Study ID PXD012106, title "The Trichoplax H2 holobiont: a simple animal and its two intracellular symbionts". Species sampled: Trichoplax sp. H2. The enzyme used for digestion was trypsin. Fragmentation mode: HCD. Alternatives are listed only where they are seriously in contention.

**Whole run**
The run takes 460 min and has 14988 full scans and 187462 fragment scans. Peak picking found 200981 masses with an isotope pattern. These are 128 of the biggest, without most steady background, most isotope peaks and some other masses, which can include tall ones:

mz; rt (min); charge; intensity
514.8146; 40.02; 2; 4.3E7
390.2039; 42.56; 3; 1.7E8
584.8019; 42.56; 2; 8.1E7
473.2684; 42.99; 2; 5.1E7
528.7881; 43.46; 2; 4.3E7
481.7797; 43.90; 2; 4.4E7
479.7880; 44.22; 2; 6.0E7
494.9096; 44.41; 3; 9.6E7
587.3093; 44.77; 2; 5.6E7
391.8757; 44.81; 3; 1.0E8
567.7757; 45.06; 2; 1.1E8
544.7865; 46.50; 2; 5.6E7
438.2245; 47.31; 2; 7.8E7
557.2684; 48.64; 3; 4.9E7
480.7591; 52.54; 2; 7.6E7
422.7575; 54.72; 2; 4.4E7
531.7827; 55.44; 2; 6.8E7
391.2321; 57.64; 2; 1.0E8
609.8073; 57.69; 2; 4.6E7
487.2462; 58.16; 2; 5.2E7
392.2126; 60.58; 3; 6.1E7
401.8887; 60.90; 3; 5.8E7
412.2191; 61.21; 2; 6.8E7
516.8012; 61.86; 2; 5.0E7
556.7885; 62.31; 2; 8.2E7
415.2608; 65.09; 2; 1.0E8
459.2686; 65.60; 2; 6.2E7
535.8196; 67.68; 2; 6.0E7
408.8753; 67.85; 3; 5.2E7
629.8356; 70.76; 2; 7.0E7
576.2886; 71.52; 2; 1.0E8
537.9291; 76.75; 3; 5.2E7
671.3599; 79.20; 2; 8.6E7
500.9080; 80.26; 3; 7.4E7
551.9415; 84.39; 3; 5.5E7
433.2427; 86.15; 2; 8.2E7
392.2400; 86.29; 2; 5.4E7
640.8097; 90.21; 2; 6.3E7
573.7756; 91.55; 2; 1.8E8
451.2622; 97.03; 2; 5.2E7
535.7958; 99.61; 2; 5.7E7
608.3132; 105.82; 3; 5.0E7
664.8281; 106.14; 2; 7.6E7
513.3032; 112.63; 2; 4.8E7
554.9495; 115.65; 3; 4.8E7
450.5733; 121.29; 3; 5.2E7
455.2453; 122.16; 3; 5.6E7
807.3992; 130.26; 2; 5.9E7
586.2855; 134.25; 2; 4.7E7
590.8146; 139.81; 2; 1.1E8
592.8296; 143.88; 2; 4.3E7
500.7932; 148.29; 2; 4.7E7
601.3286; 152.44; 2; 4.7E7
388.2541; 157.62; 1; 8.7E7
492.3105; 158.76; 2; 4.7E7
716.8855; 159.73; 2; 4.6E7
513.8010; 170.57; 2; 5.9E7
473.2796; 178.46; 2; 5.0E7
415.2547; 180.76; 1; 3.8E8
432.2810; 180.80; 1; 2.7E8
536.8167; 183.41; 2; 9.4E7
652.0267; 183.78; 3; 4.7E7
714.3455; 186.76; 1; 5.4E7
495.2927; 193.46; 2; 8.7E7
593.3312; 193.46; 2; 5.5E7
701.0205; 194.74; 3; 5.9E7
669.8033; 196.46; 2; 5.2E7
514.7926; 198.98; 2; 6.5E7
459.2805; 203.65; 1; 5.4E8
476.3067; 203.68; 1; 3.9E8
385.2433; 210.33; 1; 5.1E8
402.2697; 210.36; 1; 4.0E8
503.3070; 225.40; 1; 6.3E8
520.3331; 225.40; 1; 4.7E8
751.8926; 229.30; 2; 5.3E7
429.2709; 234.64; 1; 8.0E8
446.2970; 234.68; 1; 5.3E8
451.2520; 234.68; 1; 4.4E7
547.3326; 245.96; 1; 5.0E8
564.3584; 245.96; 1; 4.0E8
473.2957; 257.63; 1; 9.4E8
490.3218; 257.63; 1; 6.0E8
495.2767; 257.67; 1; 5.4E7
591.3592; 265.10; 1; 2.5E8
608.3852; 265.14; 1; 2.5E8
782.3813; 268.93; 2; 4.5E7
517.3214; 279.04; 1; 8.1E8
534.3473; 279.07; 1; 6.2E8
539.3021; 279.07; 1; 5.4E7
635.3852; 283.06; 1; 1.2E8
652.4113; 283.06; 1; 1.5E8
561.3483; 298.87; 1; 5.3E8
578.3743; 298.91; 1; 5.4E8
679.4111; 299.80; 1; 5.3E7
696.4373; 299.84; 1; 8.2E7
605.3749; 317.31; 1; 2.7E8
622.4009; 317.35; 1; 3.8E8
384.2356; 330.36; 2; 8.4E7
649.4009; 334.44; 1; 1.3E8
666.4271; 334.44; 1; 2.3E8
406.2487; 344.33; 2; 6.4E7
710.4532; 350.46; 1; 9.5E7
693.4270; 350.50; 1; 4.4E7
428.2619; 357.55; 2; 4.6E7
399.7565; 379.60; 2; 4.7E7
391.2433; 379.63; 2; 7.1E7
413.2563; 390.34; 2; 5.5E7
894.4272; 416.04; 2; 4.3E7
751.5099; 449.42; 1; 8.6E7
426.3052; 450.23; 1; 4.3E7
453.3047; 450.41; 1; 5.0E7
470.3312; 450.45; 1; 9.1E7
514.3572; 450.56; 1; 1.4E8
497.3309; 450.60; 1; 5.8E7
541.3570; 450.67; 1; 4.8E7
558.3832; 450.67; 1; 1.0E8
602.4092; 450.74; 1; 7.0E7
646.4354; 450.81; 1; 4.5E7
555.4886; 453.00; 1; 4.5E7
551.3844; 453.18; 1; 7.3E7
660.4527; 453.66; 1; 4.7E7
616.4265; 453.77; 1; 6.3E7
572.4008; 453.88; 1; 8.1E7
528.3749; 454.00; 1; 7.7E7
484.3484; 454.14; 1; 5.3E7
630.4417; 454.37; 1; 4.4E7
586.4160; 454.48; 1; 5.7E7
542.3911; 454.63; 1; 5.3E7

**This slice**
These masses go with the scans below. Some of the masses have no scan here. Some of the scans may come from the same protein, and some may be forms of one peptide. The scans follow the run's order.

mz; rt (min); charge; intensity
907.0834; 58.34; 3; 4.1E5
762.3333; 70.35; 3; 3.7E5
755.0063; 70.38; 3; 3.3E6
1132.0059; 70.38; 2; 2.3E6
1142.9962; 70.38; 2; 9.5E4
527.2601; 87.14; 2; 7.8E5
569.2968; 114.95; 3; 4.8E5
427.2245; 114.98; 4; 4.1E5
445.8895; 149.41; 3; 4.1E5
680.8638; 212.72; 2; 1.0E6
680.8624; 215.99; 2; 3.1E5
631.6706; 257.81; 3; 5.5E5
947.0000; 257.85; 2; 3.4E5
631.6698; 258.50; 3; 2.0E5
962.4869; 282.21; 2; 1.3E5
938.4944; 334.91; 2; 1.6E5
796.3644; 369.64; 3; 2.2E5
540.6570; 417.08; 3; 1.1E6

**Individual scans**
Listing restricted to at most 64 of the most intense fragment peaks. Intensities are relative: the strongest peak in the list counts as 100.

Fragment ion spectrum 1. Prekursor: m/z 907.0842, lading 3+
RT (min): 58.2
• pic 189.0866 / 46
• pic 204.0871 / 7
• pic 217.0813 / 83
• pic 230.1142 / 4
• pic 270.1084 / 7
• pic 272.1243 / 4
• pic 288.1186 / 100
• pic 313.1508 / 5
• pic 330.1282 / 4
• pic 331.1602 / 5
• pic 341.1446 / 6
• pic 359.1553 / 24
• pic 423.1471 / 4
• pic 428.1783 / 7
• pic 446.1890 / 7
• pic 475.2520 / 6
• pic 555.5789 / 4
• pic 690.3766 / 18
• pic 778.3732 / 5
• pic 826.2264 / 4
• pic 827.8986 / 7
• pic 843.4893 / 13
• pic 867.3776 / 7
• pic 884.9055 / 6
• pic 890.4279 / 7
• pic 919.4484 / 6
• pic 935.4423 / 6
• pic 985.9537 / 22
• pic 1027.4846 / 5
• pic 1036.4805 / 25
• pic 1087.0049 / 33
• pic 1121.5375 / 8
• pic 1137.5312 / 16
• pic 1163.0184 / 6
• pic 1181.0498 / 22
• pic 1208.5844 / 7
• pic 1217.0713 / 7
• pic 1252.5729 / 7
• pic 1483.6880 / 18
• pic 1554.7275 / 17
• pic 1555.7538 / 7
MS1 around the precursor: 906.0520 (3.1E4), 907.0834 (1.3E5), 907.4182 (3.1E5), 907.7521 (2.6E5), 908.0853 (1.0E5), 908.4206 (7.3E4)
Possible identities:
1. SEAASTTTTTDVASSTSTTGGDSKAQEK, probability 0.99
Annotation:
y4	475.2520
y6	690.3766
y9	919.4484
y11	1121.5375
y12	1208.5844
y15	1483.6880
y16	1554.7275
y18^2	884.9055
y19^2	935.4423
y20^2	985.9537
y21^2	1036.4805
y22^2	1087.0049
y23^2	1137.5312
y24^2	1181.0498
b2	217.0813
b3	288.1186
b4	359.1553
b5	446.1890
y21-H2O^2	1027.4846
b3-H2O	270.1084
b4-H2O	341.1446
b5-H2O	428.1783
a2	189.0866
a4	331.1602
internal AAS	230.1142
internal EAA	272.1243

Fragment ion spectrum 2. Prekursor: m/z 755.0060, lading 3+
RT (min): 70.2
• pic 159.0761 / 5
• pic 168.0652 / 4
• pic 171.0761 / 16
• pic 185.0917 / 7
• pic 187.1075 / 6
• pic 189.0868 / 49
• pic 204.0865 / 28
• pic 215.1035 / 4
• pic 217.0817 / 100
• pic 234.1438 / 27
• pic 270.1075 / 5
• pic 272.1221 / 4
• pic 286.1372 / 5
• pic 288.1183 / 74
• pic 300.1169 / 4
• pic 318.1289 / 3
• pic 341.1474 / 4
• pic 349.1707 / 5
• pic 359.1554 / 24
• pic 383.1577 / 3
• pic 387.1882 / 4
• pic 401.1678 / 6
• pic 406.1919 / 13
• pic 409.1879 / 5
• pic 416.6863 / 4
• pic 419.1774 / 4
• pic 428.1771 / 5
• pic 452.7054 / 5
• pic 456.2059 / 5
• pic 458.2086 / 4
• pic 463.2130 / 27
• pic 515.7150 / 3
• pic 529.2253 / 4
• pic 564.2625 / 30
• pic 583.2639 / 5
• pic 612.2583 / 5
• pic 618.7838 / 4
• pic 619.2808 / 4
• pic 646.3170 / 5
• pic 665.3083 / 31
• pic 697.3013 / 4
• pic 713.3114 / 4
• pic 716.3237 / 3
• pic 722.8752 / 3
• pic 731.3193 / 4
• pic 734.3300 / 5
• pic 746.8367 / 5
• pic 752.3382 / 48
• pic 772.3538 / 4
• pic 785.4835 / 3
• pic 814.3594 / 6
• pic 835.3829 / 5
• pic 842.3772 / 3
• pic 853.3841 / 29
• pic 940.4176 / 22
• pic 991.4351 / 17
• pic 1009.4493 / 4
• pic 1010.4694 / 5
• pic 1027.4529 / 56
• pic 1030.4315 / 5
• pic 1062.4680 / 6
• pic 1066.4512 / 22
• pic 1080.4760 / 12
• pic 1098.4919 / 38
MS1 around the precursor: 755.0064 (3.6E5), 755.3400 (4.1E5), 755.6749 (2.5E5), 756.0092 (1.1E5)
Compared with scan 1, this peptide measures about 456.23 Da lighter. The peaks in common include that scan's b2, b3 and b4. Shifted by that mass: that scan's y6 to 234.1438 (y2 here), y9 to 463.2130 (y5 here), y11 to 665.3083 (y7 here), y12 to 752.3382 (y8 here), y15 to 1027.4529 (y11 here).
Possible identities:
1. SEAASTTTTTDVASSTSTTGGDSK, probability 0.99
Annotation:
y2	234.1438
y3	349.1707
y4	406.1919
y5	463.2130
y6	564.2625
y7	665.3083
y8	752.3382
y9	853.3841
y10	940.4176
y11	1027.4529
y12	1098.4919
b2	217.0817
b3	288.1183
b4	359.1554
b11	1066.4512
y8-H2O	734.3300
y9-H2O	835.3829
y11-H2O	1009.4493
y12-H2O	1080.4760
b3-H2O	270.1075
b4-H2O	341.1474
b5-H2O	428.1771
b6-H2O	529.2253
b8-H2O	731.3193
a2	189.0868
internal AS	159.0761
internal DV-CO	187.1075
internal DV	215.1035
internal EAA	272.1221
internal DVA	286.1372
internal TTD-H2O	300.1169
internal TTD	318.1289
internal TDVA	387.1882
internal TTTD	419.1774

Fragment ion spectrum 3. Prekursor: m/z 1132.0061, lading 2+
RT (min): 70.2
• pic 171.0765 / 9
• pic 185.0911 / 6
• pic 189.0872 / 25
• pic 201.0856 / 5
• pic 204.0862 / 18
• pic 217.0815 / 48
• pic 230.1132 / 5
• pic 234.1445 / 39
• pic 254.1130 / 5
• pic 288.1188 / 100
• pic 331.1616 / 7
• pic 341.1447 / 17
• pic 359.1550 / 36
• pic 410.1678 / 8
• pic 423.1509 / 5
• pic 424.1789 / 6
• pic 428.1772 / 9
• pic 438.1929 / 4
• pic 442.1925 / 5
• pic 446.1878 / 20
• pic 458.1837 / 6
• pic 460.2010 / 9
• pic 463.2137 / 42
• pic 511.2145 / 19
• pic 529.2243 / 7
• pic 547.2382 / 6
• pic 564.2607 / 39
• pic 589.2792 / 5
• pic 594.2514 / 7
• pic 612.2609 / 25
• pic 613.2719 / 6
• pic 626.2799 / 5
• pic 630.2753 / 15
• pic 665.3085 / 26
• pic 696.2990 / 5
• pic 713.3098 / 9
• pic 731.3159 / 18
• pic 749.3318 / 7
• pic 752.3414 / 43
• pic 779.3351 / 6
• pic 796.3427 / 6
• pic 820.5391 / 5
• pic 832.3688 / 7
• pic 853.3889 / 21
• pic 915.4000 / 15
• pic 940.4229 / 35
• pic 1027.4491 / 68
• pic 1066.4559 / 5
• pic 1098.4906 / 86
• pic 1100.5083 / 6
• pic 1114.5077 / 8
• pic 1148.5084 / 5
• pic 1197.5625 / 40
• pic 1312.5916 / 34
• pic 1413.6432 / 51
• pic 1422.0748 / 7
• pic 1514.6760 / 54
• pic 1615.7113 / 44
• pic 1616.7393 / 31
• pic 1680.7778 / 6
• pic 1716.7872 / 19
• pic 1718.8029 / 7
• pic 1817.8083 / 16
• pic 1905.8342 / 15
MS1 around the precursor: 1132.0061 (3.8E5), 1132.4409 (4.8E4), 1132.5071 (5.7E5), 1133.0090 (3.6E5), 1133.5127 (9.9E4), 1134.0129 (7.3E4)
The same neutral mass as scan 2, at another charge and at about the same time. Recurring here: scan 2's y5, y6, y7, y8, y9, y10, y11 and y12.
Possible identities:
1. SEAASTTTTTDVASSTSTTGGDSK, probability 0.99
Annotation:
y2	234.1445
y5	463.2137
y6	564.2607
y7	665.3085
y8	752.3414
y9	853.3889
y10	940.4229
y11	1027.4491
y12	1098.4906
y13	1197.5625
y14	1312.5916
y15	1413.6432
y16	1514.6760
y17	1615.7113
y18	1716.7872
y19	1817.8083
b2	217.0815
b3	288.1188
b4	359.1550
b5	446.1878
b6	547.2382
b8	749.3318
b11	1066.4559
y3-H2O	331.1616
b4-H2O	341.1447
b5-H2O	428.1772
b6-H2O	529.2243
b7-H2O	630.2753
b8-H2O	731.3159
b9-H2O	832.3688
a2	189.0872
internal EA	201.0856
internal AAS	230.1132

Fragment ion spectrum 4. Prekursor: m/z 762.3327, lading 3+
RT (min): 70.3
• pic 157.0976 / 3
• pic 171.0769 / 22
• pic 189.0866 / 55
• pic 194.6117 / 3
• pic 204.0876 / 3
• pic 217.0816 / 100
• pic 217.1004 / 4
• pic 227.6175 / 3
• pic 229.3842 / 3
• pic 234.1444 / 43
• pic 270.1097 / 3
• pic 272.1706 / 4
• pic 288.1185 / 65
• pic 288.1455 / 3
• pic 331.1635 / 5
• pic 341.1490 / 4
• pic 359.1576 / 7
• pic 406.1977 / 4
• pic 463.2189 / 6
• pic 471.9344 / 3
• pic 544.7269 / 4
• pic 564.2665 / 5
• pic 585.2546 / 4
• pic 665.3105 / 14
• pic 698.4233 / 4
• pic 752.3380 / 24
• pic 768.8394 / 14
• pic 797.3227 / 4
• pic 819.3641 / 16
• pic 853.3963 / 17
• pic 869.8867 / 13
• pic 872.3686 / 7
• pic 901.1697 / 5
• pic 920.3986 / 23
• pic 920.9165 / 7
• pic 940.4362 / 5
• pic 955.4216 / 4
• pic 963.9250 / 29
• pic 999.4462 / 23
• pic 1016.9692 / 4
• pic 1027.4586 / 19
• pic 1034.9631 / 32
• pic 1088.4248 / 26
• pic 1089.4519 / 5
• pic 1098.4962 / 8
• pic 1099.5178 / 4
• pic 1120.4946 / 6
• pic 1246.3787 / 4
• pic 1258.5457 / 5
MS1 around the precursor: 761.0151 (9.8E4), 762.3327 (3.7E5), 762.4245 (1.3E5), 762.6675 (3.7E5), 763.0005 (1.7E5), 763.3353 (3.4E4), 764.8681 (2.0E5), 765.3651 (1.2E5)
Relative to scan 3, this peptide measures about 21.98 Da heavier. Shared peaks include scan 3's y5, y6, y7, y8, y9, y10, y11 and y12. Moved by the same mass: that scan's b11 to 1088.4248.
Possible identities:
1. SEAASTTTTTDVASSTSTTGGDSK and a sodium ion in place of a proton (+21.982 Da), position not fixed by the fragments, probability 0.90
Annotation:
y2	234.1444
y4	406.1977
y5	463.2189
y6	564.2665
y7	665.3105
y8	752.3380
y9	853.3963
y10	940.4362
y11	1027.4586
y12	1098.4962
y16^2	768.8394
y17^2	819.3641
y18^2	869.8867
y19^2	920.3986
y20^2	963.9250
y21^2	999.4462
y22^2	1034.9631
b2	217.0816
b3	288.1185
b4	359.1576
b11	1088.4248
b13	1258.5457
y3-H2O	331.1635
y20-NH3^2	955.4216
b3-H2O	270.1097
b4-H2O	341.1490
a2	189.0866

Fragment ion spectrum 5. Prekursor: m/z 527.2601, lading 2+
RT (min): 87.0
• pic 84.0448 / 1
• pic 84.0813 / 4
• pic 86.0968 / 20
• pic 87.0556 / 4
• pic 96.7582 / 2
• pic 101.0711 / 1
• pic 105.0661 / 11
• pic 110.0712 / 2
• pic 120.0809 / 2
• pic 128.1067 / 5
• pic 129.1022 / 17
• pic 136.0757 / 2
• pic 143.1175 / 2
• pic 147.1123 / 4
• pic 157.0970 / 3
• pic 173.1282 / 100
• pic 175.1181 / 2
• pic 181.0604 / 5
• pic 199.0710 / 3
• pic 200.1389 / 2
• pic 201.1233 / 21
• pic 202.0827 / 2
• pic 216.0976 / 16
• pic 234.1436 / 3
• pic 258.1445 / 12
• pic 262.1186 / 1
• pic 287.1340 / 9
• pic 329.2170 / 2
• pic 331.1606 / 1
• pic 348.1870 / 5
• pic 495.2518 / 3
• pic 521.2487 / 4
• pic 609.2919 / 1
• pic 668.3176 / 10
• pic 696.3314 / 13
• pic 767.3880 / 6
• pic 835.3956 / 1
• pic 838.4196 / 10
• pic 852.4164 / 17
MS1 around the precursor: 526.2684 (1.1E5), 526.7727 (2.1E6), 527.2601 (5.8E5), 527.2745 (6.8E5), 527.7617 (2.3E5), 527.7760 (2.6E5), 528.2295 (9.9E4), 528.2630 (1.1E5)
Possible identities:
1. SQAVFSQMR, probability 0.99
Annotation:
y1	175.1181
y4	521.2487
y5	668.3176
y6	767.3880
y7	838.4196
b2	216.0976
b3	287.1340
b2-NH3	199.0710
Q-NH3 immonium	84.0448
Q immonium	101.0711
F immonium	120.0809

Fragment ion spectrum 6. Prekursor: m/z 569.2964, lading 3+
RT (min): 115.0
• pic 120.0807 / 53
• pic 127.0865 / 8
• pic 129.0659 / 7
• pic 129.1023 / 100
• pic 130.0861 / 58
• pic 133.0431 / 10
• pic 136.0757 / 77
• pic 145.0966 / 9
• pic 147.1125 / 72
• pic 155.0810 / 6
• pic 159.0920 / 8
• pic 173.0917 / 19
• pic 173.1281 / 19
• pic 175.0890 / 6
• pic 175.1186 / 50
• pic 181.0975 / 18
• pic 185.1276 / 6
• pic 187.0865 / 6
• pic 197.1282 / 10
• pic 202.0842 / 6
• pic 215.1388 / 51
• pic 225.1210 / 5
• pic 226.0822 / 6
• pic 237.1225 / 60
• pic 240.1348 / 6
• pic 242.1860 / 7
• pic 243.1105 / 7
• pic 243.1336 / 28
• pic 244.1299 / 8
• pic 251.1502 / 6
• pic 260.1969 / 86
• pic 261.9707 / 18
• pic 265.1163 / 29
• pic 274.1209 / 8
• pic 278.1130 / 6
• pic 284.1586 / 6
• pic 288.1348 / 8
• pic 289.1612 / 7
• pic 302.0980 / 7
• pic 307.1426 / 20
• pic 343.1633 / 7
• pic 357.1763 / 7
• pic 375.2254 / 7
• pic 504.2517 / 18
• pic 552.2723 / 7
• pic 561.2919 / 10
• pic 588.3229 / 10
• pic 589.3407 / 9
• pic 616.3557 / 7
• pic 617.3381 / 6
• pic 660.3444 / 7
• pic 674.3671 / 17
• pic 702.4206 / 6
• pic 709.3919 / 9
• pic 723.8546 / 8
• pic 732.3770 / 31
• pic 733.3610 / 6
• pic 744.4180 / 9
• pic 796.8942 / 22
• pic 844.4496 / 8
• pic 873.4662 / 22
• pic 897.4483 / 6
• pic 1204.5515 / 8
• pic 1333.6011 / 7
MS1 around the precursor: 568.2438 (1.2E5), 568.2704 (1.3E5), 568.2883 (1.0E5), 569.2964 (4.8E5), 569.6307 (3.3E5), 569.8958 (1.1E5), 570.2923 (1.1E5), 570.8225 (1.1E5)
Possible identities:
1. IEKDRGDAFLADDLK, probability 0.99
Annotation:
y1	147.1125
y2	260.1969
y3	375.2254
y5	561.2919
y6	674.3671
y9^2	504.2517
y13^2	732.3770
y14^2	796.8942
b2	243.1336
b13^2	723.8546
y1-H2O	129.1023
y1-NH3	130.0861
y2-H2O	242.1860
b2-H2O	225.1210
a2	215.1388
internal ADD	302.0980
F immonium	120.0807

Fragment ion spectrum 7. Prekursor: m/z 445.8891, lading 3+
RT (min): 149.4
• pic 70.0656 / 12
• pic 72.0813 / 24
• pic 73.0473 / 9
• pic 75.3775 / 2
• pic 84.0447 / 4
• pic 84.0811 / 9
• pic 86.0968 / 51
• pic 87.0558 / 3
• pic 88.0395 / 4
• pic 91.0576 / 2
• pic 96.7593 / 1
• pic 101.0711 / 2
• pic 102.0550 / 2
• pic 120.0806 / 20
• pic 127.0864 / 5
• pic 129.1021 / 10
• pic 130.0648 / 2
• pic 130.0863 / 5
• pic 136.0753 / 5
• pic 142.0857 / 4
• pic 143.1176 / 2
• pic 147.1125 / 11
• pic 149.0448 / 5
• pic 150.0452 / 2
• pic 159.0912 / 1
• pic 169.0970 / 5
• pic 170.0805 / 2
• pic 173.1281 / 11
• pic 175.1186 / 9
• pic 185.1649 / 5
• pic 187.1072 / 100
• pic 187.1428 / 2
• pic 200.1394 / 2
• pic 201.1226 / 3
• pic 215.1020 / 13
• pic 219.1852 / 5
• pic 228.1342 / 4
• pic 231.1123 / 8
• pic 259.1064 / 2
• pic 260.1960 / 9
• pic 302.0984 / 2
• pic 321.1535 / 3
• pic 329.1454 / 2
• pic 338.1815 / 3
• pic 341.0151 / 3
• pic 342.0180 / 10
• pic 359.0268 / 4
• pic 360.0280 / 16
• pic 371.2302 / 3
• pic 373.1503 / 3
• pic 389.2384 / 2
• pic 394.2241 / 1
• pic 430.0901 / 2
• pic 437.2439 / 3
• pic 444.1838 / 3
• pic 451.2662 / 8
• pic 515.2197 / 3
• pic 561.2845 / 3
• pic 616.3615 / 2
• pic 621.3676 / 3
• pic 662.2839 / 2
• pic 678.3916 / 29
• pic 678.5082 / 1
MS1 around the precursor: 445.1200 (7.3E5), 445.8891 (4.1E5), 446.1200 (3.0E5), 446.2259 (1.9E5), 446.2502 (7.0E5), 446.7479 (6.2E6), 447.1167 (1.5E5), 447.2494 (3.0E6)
Against scan 6, this peptide measures about 370.22 Da lighter. Shared peaks include scan 6's y1, y2 and y5.
Possible identities:
1. DRGDAFLADDLK, probability 0.99
Annotation:
y1	147.1125
y2	260.1960
y5	561.2845
b4	444.1838
b5	515.2197
b6	662.2839
y1-H2O	129.1021
y1-NH3	130.0863
a1	88.0395
internal ADD	302.0984
K-NH3 immonium	84.0811
L/I immonium	86.0968
F immonium	120.0806
Another precursor seems to contribute: DVGGILYR (2+), giving y1 175.1186, b2 215.1020, b4 329.1454, y2 338.1815, y3 451.2662, y5 621.3676, y6 678.3916

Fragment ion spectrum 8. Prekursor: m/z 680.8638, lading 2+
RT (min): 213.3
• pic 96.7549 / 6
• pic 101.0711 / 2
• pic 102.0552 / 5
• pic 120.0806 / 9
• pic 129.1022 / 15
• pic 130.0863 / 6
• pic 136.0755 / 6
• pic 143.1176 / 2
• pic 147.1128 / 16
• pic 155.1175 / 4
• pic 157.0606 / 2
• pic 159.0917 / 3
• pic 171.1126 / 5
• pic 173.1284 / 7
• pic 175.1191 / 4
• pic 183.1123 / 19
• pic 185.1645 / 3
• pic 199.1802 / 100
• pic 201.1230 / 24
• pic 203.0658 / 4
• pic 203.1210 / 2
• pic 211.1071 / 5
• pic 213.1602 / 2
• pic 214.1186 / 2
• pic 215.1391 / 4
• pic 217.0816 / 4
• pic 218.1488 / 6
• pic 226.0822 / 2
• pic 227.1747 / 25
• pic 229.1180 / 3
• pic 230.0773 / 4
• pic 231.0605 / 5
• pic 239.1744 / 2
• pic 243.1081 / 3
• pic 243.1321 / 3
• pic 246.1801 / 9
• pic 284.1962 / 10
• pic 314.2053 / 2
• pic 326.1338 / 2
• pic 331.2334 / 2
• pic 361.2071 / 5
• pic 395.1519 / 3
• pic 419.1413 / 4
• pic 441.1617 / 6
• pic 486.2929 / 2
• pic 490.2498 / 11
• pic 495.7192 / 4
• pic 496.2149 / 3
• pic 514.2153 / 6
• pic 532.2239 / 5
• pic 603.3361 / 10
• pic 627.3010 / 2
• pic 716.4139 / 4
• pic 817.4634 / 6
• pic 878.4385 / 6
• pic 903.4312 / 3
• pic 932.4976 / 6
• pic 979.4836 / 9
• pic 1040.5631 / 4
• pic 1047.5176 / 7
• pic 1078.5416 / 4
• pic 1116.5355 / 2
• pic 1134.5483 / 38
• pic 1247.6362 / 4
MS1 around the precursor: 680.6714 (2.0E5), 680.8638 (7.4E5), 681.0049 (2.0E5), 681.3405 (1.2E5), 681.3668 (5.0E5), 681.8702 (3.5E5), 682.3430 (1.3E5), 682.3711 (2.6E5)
Possible identities:
1. LLSDDTIIEDVK, probability 0.99
Annotation:
y1	147.1128
y2	246.1801
y3	361.2071
y4	490.2498
y5	603.3361
y6	716.4139
y7	817.4634
y8	932.4976
y9	1047.5176
y10	1134.5483
y11	1247.6362
b2	227.1747
b3	314.2053
y1-H2O	129.1022
y1-NH3	130.0863
y10-H2O	1116.5355
b6-H2O	627.3010
a2	199.1802
internal LS-CO	173.1284
internal LS-H2O	183.1123
internal LS	201.1230
internal SD	203.0658
internal TI	215.1391
internal DT	217.0816
internal DD	231.0605
internal IE	243.1321
internal SDDT	419.1413
E immonium	102.0552

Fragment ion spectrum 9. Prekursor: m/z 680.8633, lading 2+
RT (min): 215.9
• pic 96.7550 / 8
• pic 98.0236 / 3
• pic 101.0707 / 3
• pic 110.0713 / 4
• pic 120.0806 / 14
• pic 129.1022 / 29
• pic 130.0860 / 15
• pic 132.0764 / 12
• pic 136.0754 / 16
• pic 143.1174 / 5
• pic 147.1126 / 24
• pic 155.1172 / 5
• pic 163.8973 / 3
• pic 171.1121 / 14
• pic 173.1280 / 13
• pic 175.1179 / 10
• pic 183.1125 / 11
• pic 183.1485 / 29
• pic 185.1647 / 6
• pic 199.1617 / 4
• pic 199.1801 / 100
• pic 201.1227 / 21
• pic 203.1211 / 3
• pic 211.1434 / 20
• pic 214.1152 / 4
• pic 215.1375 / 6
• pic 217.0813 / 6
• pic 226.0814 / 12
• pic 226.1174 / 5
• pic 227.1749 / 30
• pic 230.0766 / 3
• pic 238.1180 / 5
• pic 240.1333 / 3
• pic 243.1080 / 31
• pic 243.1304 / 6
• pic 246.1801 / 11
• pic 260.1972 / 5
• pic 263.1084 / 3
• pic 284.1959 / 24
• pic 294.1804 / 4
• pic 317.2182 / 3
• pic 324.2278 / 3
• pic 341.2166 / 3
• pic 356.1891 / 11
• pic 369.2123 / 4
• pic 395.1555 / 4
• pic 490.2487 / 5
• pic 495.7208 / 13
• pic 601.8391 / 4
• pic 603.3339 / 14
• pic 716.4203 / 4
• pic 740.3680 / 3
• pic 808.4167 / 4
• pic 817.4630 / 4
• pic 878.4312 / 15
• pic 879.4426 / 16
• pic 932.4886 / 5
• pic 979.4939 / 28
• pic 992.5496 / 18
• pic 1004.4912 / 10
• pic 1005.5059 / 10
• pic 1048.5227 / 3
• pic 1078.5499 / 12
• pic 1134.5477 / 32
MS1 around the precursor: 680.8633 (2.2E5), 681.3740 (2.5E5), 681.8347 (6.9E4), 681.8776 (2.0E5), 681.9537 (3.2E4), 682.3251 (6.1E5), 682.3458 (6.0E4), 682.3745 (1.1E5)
Same precursor as scan 8, but 3 min later. Recurring here: that scan's y1, y2, y4, y5, y6, y7, y8 and y10.
Possible identities:
1. LLSDDTIIEDVK, probability 0.99
Annotation:
y1	147.1126
y2	246.1801
y4	490.2487
y5	603.3339
y6	716.4203
y7	817.4630
y8	932.4886
y10	1134.5477
b2	227.1749
y1-H2O	129.1022
y1-NH3	130.0860
a2	199.1801

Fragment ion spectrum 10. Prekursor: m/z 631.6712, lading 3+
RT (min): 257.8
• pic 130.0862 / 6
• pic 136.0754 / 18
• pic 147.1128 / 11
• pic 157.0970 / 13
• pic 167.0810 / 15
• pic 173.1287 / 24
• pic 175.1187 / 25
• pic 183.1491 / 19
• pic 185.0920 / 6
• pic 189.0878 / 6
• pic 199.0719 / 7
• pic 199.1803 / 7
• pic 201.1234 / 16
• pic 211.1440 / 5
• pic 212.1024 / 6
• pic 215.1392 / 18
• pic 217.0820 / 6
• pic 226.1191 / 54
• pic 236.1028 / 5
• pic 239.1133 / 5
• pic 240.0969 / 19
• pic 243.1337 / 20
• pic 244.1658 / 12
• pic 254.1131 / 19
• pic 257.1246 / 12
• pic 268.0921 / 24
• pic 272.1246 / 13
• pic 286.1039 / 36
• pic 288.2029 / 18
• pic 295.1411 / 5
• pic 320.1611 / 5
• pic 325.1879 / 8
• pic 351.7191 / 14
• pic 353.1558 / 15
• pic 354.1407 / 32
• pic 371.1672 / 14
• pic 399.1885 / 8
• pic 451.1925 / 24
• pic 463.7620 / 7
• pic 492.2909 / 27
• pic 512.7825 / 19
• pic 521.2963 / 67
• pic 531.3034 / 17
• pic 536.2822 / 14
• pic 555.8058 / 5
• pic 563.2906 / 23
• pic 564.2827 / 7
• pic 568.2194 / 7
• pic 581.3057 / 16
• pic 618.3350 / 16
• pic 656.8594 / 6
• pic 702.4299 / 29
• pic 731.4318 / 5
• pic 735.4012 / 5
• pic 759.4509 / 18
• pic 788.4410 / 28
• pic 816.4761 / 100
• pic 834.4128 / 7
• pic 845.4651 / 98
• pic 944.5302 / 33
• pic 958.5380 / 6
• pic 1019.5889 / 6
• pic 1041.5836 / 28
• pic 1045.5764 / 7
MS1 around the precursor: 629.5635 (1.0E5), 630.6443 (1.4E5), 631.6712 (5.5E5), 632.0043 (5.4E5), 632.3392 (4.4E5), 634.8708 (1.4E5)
Possible identities:
1. QQNPLPSSPQGGPLGFLR, probability 0.99
Annotation:
y1	175.1187
y2	288.2029
y4	492.2909
y6	702.4299
y6^2	351.7191
y7	759.4509
y8	816.4761
y9	944.5302
y10	1041.5836
y10^2	521.2963
y13^2	656.8594
b2	257.1246
b3	371.1672
b5	581.3057
y10-NH3^2	512.7825
y11-H2O^2	555.8058
b2-H2O	239.1133
b2-NH3	240.0969
b3-H2O	353.1558
b3-NH3	354.1407
b4-NH3	451.1925
b5-H2O	563.2906
b5-NH3	564.2827
b8-H2O	834.4128
internal PS-CO	157.0970
internal PS-H2O	167.0810
internal PL-CO	183.1491
internal PS	185.0920
internal PL	211.1440
internal NP	212.1024
internal PQ	226.1191
internal PSS-H2O	254.1131
internal PSS	272.1246
internal NPL	325.1879
Another precursor seems to contribute: DTSIGGISGWIR (2+), giving b2 217.0820, y4 531.3034, y5 618.3350, y7 788.4410, y8 845.4651, y10 1045.5764

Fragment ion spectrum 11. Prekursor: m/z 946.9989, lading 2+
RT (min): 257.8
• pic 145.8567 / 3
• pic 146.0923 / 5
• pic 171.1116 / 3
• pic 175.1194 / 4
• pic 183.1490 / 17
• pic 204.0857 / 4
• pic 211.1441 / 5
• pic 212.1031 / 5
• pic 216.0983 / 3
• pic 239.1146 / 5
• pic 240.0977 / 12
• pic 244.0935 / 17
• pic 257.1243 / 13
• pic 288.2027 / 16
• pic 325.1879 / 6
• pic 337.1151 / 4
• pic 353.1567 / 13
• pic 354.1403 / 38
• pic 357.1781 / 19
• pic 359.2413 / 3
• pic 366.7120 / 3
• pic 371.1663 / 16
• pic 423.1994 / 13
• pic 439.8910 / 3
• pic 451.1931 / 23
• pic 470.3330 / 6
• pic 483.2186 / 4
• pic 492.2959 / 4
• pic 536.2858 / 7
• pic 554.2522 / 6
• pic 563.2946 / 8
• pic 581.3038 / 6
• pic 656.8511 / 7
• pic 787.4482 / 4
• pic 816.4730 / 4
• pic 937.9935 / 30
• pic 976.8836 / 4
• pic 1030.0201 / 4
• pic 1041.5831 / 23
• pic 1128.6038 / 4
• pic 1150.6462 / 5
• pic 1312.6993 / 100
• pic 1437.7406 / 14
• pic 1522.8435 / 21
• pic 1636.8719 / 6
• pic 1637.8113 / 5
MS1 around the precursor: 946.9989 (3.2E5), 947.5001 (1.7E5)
The same neutral mass as scan 10, in a different charge state and at about the same time. Shared peaks include that scan's b3, b5, y1, y2, y4, y8, y10 and y13^2.
Possible identities:
1. QQNPLPSSPQGGPLGFLR, probability 0.99
Annotation:
y1	175.1194
y2	288.2027
y4	492.2959
y8	816.4730
y10	1041.5831
y11	1128.6038
y13	1312.6993
y13^2	656.8511
y15	1522.8435
y16	1636.8719
b2	257.1243
b3	371.1663
b5	581.3038
b2-H2O	239.1146
b2-NH3	240.0977
b3-H2O	353.1567
b3-NH3	354.1403
b4-NH3	451.1931
b5-H2O	563.2946
p-H2O^2	937.9935
internal LG	171.1116
internal PL-CO	183.1490
internal PL	211.1441
internal NP	212.1031
internal NPL	325.1879
internal PSSPQG	554.2522

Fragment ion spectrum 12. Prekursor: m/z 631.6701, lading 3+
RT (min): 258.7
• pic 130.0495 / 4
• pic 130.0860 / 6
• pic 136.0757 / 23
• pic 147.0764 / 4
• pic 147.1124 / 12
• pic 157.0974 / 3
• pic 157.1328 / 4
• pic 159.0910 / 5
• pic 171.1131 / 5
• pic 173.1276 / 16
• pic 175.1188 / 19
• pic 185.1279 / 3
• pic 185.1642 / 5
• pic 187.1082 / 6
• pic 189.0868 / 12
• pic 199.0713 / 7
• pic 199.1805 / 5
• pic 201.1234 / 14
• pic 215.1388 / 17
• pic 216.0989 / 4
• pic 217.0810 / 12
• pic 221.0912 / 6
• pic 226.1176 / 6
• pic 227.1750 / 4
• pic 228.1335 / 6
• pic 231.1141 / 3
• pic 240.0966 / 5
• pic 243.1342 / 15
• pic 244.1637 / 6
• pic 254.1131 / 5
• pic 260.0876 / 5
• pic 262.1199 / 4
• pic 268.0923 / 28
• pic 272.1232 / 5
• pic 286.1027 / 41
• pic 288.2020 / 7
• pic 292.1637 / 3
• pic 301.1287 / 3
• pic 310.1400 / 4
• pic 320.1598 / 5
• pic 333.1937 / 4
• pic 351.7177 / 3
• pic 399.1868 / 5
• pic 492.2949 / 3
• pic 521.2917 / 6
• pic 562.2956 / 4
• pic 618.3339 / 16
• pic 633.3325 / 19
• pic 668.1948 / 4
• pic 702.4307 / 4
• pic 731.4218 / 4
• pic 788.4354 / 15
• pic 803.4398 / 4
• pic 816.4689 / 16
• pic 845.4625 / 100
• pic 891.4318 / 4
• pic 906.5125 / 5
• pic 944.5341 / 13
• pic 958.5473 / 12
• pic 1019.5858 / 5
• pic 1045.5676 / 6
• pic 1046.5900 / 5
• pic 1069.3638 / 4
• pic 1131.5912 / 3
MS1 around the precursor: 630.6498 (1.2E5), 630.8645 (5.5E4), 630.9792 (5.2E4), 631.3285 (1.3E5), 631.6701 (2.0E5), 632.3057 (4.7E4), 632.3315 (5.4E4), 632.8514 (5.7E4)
The same precursor as scan 10. The peaks in common include scan 10's y1, y2, y4, y6, y6^2, y8, y9 and y10^2.
Possible identities:
1. QQNPLPSSPQGGPLGFLR, probability 0.90
Annotation:
y1	175.1188
y2	288.2020
y4	492.2949
y6	702.4307
y6^2	351.7177
y8	816.4689
y9	944.5341
y10^2	521.2917
b2-NH3	240.0966
Another precursor seems to contribute: DTSIGGISGWIR (2+), giving b2 217.0810, y5 618.3339, y6 731.4218, y7 788.4354, y8 845.4625, y9 958.5473

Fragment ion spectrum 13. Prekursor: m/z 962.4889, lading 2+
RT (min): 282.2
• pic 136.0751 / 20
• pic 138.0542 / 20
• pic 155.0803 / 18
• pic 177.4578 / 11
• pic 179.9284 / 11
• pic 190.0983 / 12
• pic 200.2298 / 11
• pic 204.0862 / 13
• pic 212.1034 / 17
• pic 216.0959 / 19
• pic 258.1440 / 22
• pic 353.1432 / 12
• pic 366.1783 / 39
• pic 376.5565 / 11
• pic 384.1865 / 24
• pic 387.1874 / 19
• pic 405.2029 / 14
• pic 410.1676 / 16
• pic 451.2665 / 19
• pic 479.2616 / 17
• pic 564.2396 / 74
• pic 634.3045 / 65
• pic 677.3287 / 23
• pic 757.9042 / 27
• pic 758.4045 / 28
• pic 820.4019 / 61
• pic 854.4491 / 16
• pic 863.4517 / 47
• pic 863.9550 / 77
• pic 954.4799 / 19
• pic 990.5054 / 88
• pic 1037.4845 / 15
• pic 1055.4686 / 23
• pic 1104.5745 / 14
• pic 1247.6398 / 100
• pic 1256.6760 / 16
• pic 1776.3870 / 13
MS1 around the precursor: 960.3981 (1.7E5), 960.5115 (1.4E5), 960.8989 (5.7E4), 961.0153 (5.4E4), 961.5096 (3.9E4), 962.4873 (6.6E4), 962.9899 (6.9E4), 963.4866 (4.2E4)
Possible identities:
1. [Gln->pyro-Glu]-QSPGGPGLGSLGISVTQEEK, probability 0.90
Annotation:
y3	405.2029
y5	634.3045
y7	820.4019
y9	990.5054
y12	1247.6398
y15^2	757.9042
y18^2	863.4517
b4	353.1432
b5	410.1676
b7	564.2396
b8	677.3287
b13	1104.5745
y2-H2O	258.1440
y3-H2O	387.1874
y18-H2O^2	854.4491
internal PG	155.0803
internal PGG	212.1034
internal PGGPG	366.1783
internal PGGPGL	479.2616
y15^2 isotope	758.4045
y18^2 isotope	863.9550

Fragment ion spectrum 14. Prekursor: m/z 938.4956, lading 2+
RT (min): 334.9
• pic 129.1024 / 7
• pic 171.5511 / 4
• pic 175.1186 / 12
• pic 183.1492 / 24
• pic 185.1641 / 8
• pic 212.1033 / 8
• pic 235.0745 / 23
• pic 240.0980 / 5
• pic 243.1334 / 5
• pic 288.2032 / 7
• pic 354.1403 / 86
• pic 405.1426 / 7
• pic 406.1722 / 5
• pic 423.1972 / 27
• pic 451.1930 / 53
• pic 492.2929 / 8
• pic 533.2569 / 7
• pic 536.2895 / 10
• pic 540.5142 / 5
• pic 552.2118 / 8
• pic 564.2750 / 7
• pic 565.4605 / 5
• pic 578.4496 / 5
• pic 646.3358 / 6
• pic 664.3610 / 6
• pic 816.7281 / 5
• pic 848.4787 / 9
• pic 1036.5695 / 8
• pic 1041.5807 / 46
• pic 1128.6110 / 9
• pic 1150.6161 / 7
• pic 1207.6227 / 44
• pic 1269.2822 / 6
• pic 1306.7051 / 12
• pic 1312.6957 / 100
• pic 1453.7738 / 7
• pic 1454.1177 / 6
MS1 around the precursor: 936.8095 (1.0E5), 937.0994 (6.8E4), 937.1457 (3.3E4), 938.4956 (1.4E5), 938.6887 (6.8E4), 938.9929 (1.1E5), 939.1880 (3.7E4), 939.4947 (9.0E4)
Against scan 11, the neutral mass is about 17.01 Da lighter. The peaks in common include that scan's y1, y2, y4, y10, y11 and y13.
Possible identities:
1. [Gln->pyro-Glu]-QQNPLPSSPQGGPLGFLR, probability 0.90
Annotation:
y1	175.1186
y2	288.2032
y4	492.2929
y10	1041.5807
y11	1128.6110
y13	1312.6957
b2	240.0980
b3	354.1403
b4	451.1930
b5	564.2750
a2	212.1033
a4	423.1972

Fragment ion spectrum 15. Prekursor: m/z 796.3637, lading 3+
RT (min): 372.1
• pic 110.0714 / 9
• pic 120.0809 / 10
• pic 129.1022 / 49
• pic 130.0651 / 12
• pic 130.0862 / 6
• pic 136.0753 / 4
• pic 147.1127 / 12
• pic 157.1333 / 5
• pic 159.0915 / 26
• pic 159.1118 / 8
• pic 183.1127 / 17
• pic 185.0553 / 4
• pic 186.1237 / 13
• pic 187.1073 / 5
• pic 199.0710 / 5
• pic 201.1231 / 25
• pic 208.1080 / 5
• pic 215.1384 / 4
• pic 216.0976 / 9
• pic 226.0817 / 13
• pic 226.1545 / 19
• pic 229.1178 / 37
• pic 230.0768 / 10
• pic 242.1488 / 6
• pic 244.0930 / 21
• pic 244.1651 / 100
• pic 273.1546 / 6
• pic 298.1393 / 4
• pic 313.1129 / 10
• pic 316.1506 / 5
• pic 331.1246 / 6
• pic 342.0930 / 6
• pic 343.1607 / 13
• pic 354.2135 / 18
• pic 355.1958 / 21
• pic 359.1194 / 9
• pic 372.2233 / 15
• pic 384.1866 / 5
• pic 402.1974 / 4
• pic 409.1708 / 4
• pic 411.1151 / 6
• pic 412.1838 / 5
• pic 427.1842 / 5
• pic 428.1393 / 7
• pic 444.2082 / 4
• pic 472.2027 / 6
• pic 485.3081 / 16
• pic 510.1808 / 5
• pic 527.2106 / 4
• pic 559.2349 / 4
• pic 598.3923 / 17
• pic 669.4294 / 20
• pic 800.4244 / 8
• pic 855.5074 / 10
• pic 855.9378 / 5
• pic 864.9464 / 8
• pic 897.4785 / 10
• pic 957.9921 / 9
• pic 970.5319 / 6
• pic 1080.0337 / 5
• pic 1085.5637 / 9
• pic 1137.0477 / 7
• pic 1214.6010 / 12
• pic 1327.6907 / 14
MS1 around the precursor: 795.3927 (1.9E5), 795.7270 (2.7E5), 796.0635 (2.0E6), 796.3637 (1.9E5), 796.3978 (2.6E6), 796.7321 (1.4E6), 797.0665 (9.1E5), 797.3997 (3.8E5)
Possible identities:
1. NHQSEFMELMNEPITEGQPR, probability 0.60
2. VAAMGVAC[Carbamidomethyl]RLNEYEC[Carbamidomethyl]NKDASK as its M+1 isotope, probability 0.05
Different peptides fit this precursor.
Annotation (first sequence):
y7	800.4244
y8	897.4785
H immonium	110.0714
F immonium	120.0809
Another precursor seems to contribute: IDNESVESGKLEDDWALLQPK (3+), giving y1 147.1127, b2 229.1178, y2 244.1651, b3 343.1607, y3 372.2233, b4 472.2027, y4 485.3081, b5 559.2349, y5 598.3923, y6 669.4294, y7 855.5074, y8 970.5319, y9 1085.5637, y10 1214.6010, y11 1327.6907

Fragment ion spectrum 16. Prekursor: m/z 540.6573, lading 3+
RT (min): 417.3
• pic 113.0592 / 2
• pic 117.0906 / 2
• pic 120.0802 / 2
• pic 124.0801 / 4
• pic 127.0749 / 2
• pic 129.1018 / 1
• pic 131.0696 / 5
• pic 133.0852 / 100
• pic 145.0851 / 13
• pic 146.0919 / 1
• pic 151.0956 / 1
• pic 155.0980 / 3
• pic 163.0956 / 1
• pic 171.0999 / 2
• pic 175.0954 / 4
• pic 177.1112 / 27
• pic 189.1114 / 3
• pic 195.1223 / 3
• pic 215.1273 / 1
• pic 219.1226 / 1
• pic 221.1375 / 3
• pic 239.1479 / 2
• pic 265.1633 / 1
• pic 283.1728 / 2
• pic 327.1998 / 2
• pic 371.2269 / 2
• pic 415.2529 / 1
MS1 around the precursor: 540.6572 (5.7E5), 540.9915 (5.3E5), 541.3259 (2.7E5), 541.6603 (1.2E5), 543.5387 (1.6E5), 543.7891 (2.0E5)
Possible identities: no peptide assigned

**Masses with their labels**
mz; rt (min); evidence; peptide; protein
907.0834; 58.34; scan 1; SEAASTTTTTDVASSTSTTGGDSKAQEK; UV excision repair protein RAD23 (B3S2J7)
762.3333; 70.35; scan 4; SEAASTTTTTDVASSTSTTGGDSK with a sodium ion in place of a proton (+21.982 Da); the site is not settled; UV excision repair protein RAD23 (B3S2J7)
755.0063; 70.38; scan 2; SEAASTTTTTDVASSTSTTGGDSK; UV excision repair protein RAD23 (B3S2J7)
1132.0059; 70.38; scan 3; SEAASTTTTTDVASSTSTTGGDSK; UV excision repair protein RAD23 (B3S2J7)
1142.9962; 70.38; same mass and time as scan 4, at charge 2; SEAASTTTTTDVASSTSTTGGDSK plus a sodium ion in place of a proton (+21.982 Da), site not determined; UV excision repair protein RAD23 (B3S2J7)
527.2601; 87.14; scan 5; SQAVFSQMR; UV excision repair protein RAD23 (B3S2J7)
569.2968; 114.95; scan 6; IEKDRGDAFLADDLK; UV excision repair protein RAD23 (B3S2J7)
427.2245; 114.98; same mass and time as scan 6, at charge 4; IEKDRGDAFLADDLK; UV excision repair protein RAD23 (B3S2J7)
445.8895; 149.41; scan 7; DRGDAFLADDLK; UV excision repair protein RAD23 (B3S2J7)
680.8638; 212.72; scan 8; LLSDDTIIEDVK; UV excision repair protein RAD23 (B3S2J7)
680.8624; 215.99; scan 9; LLSDDTIIEDVK; UV excision repair protein RAD23 (B3S2J7)
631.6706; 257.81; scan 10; QQNPLPSSPQGGPLGFLR; UV excision repair protein RAD23 (B3S2J7)
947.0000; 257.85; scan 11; QQNPLPSSPQGGPLGFLR; UV excision repair protein RAD23 (B3S2J7)
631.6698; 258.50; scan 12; QQNPLPSSPQGGPLGFLR; UV excision repair protein RAD23 (B3S2J7)
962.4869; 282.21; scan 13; [Gln->pyro-Glu]-QSPGGPGLGSLGISVTQEEK; UV excision repair protein RAD23 (B3S2J7)
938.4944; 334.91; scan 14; [Gln->pyro-Glu]-QQNPLPSSPQGGPLGFLR; UV excision repair protein RAD23 (B3S2J7)
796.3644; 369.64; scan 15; NHQSEFMELMNEPITEGQPR (uncertain); UV excision repair protein RAD23 (B3S2J7), if the peptide is right
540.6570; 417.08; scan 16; unknown; -

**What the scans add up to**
- Scans 1, 2, 3, 4, 5, 6, 7, 8, 9, 10, 11, 12, 13 and 14: 8 peptides of UV excision repair protein RAD23 (TRIADDRAFT_58050, B3S2J7, Trichoplax adhaerens). These scans cover residues 35-49, 56-67, 97-124, 237-263 and 328-347 of its 387 residues. Scan 15 may belong here too.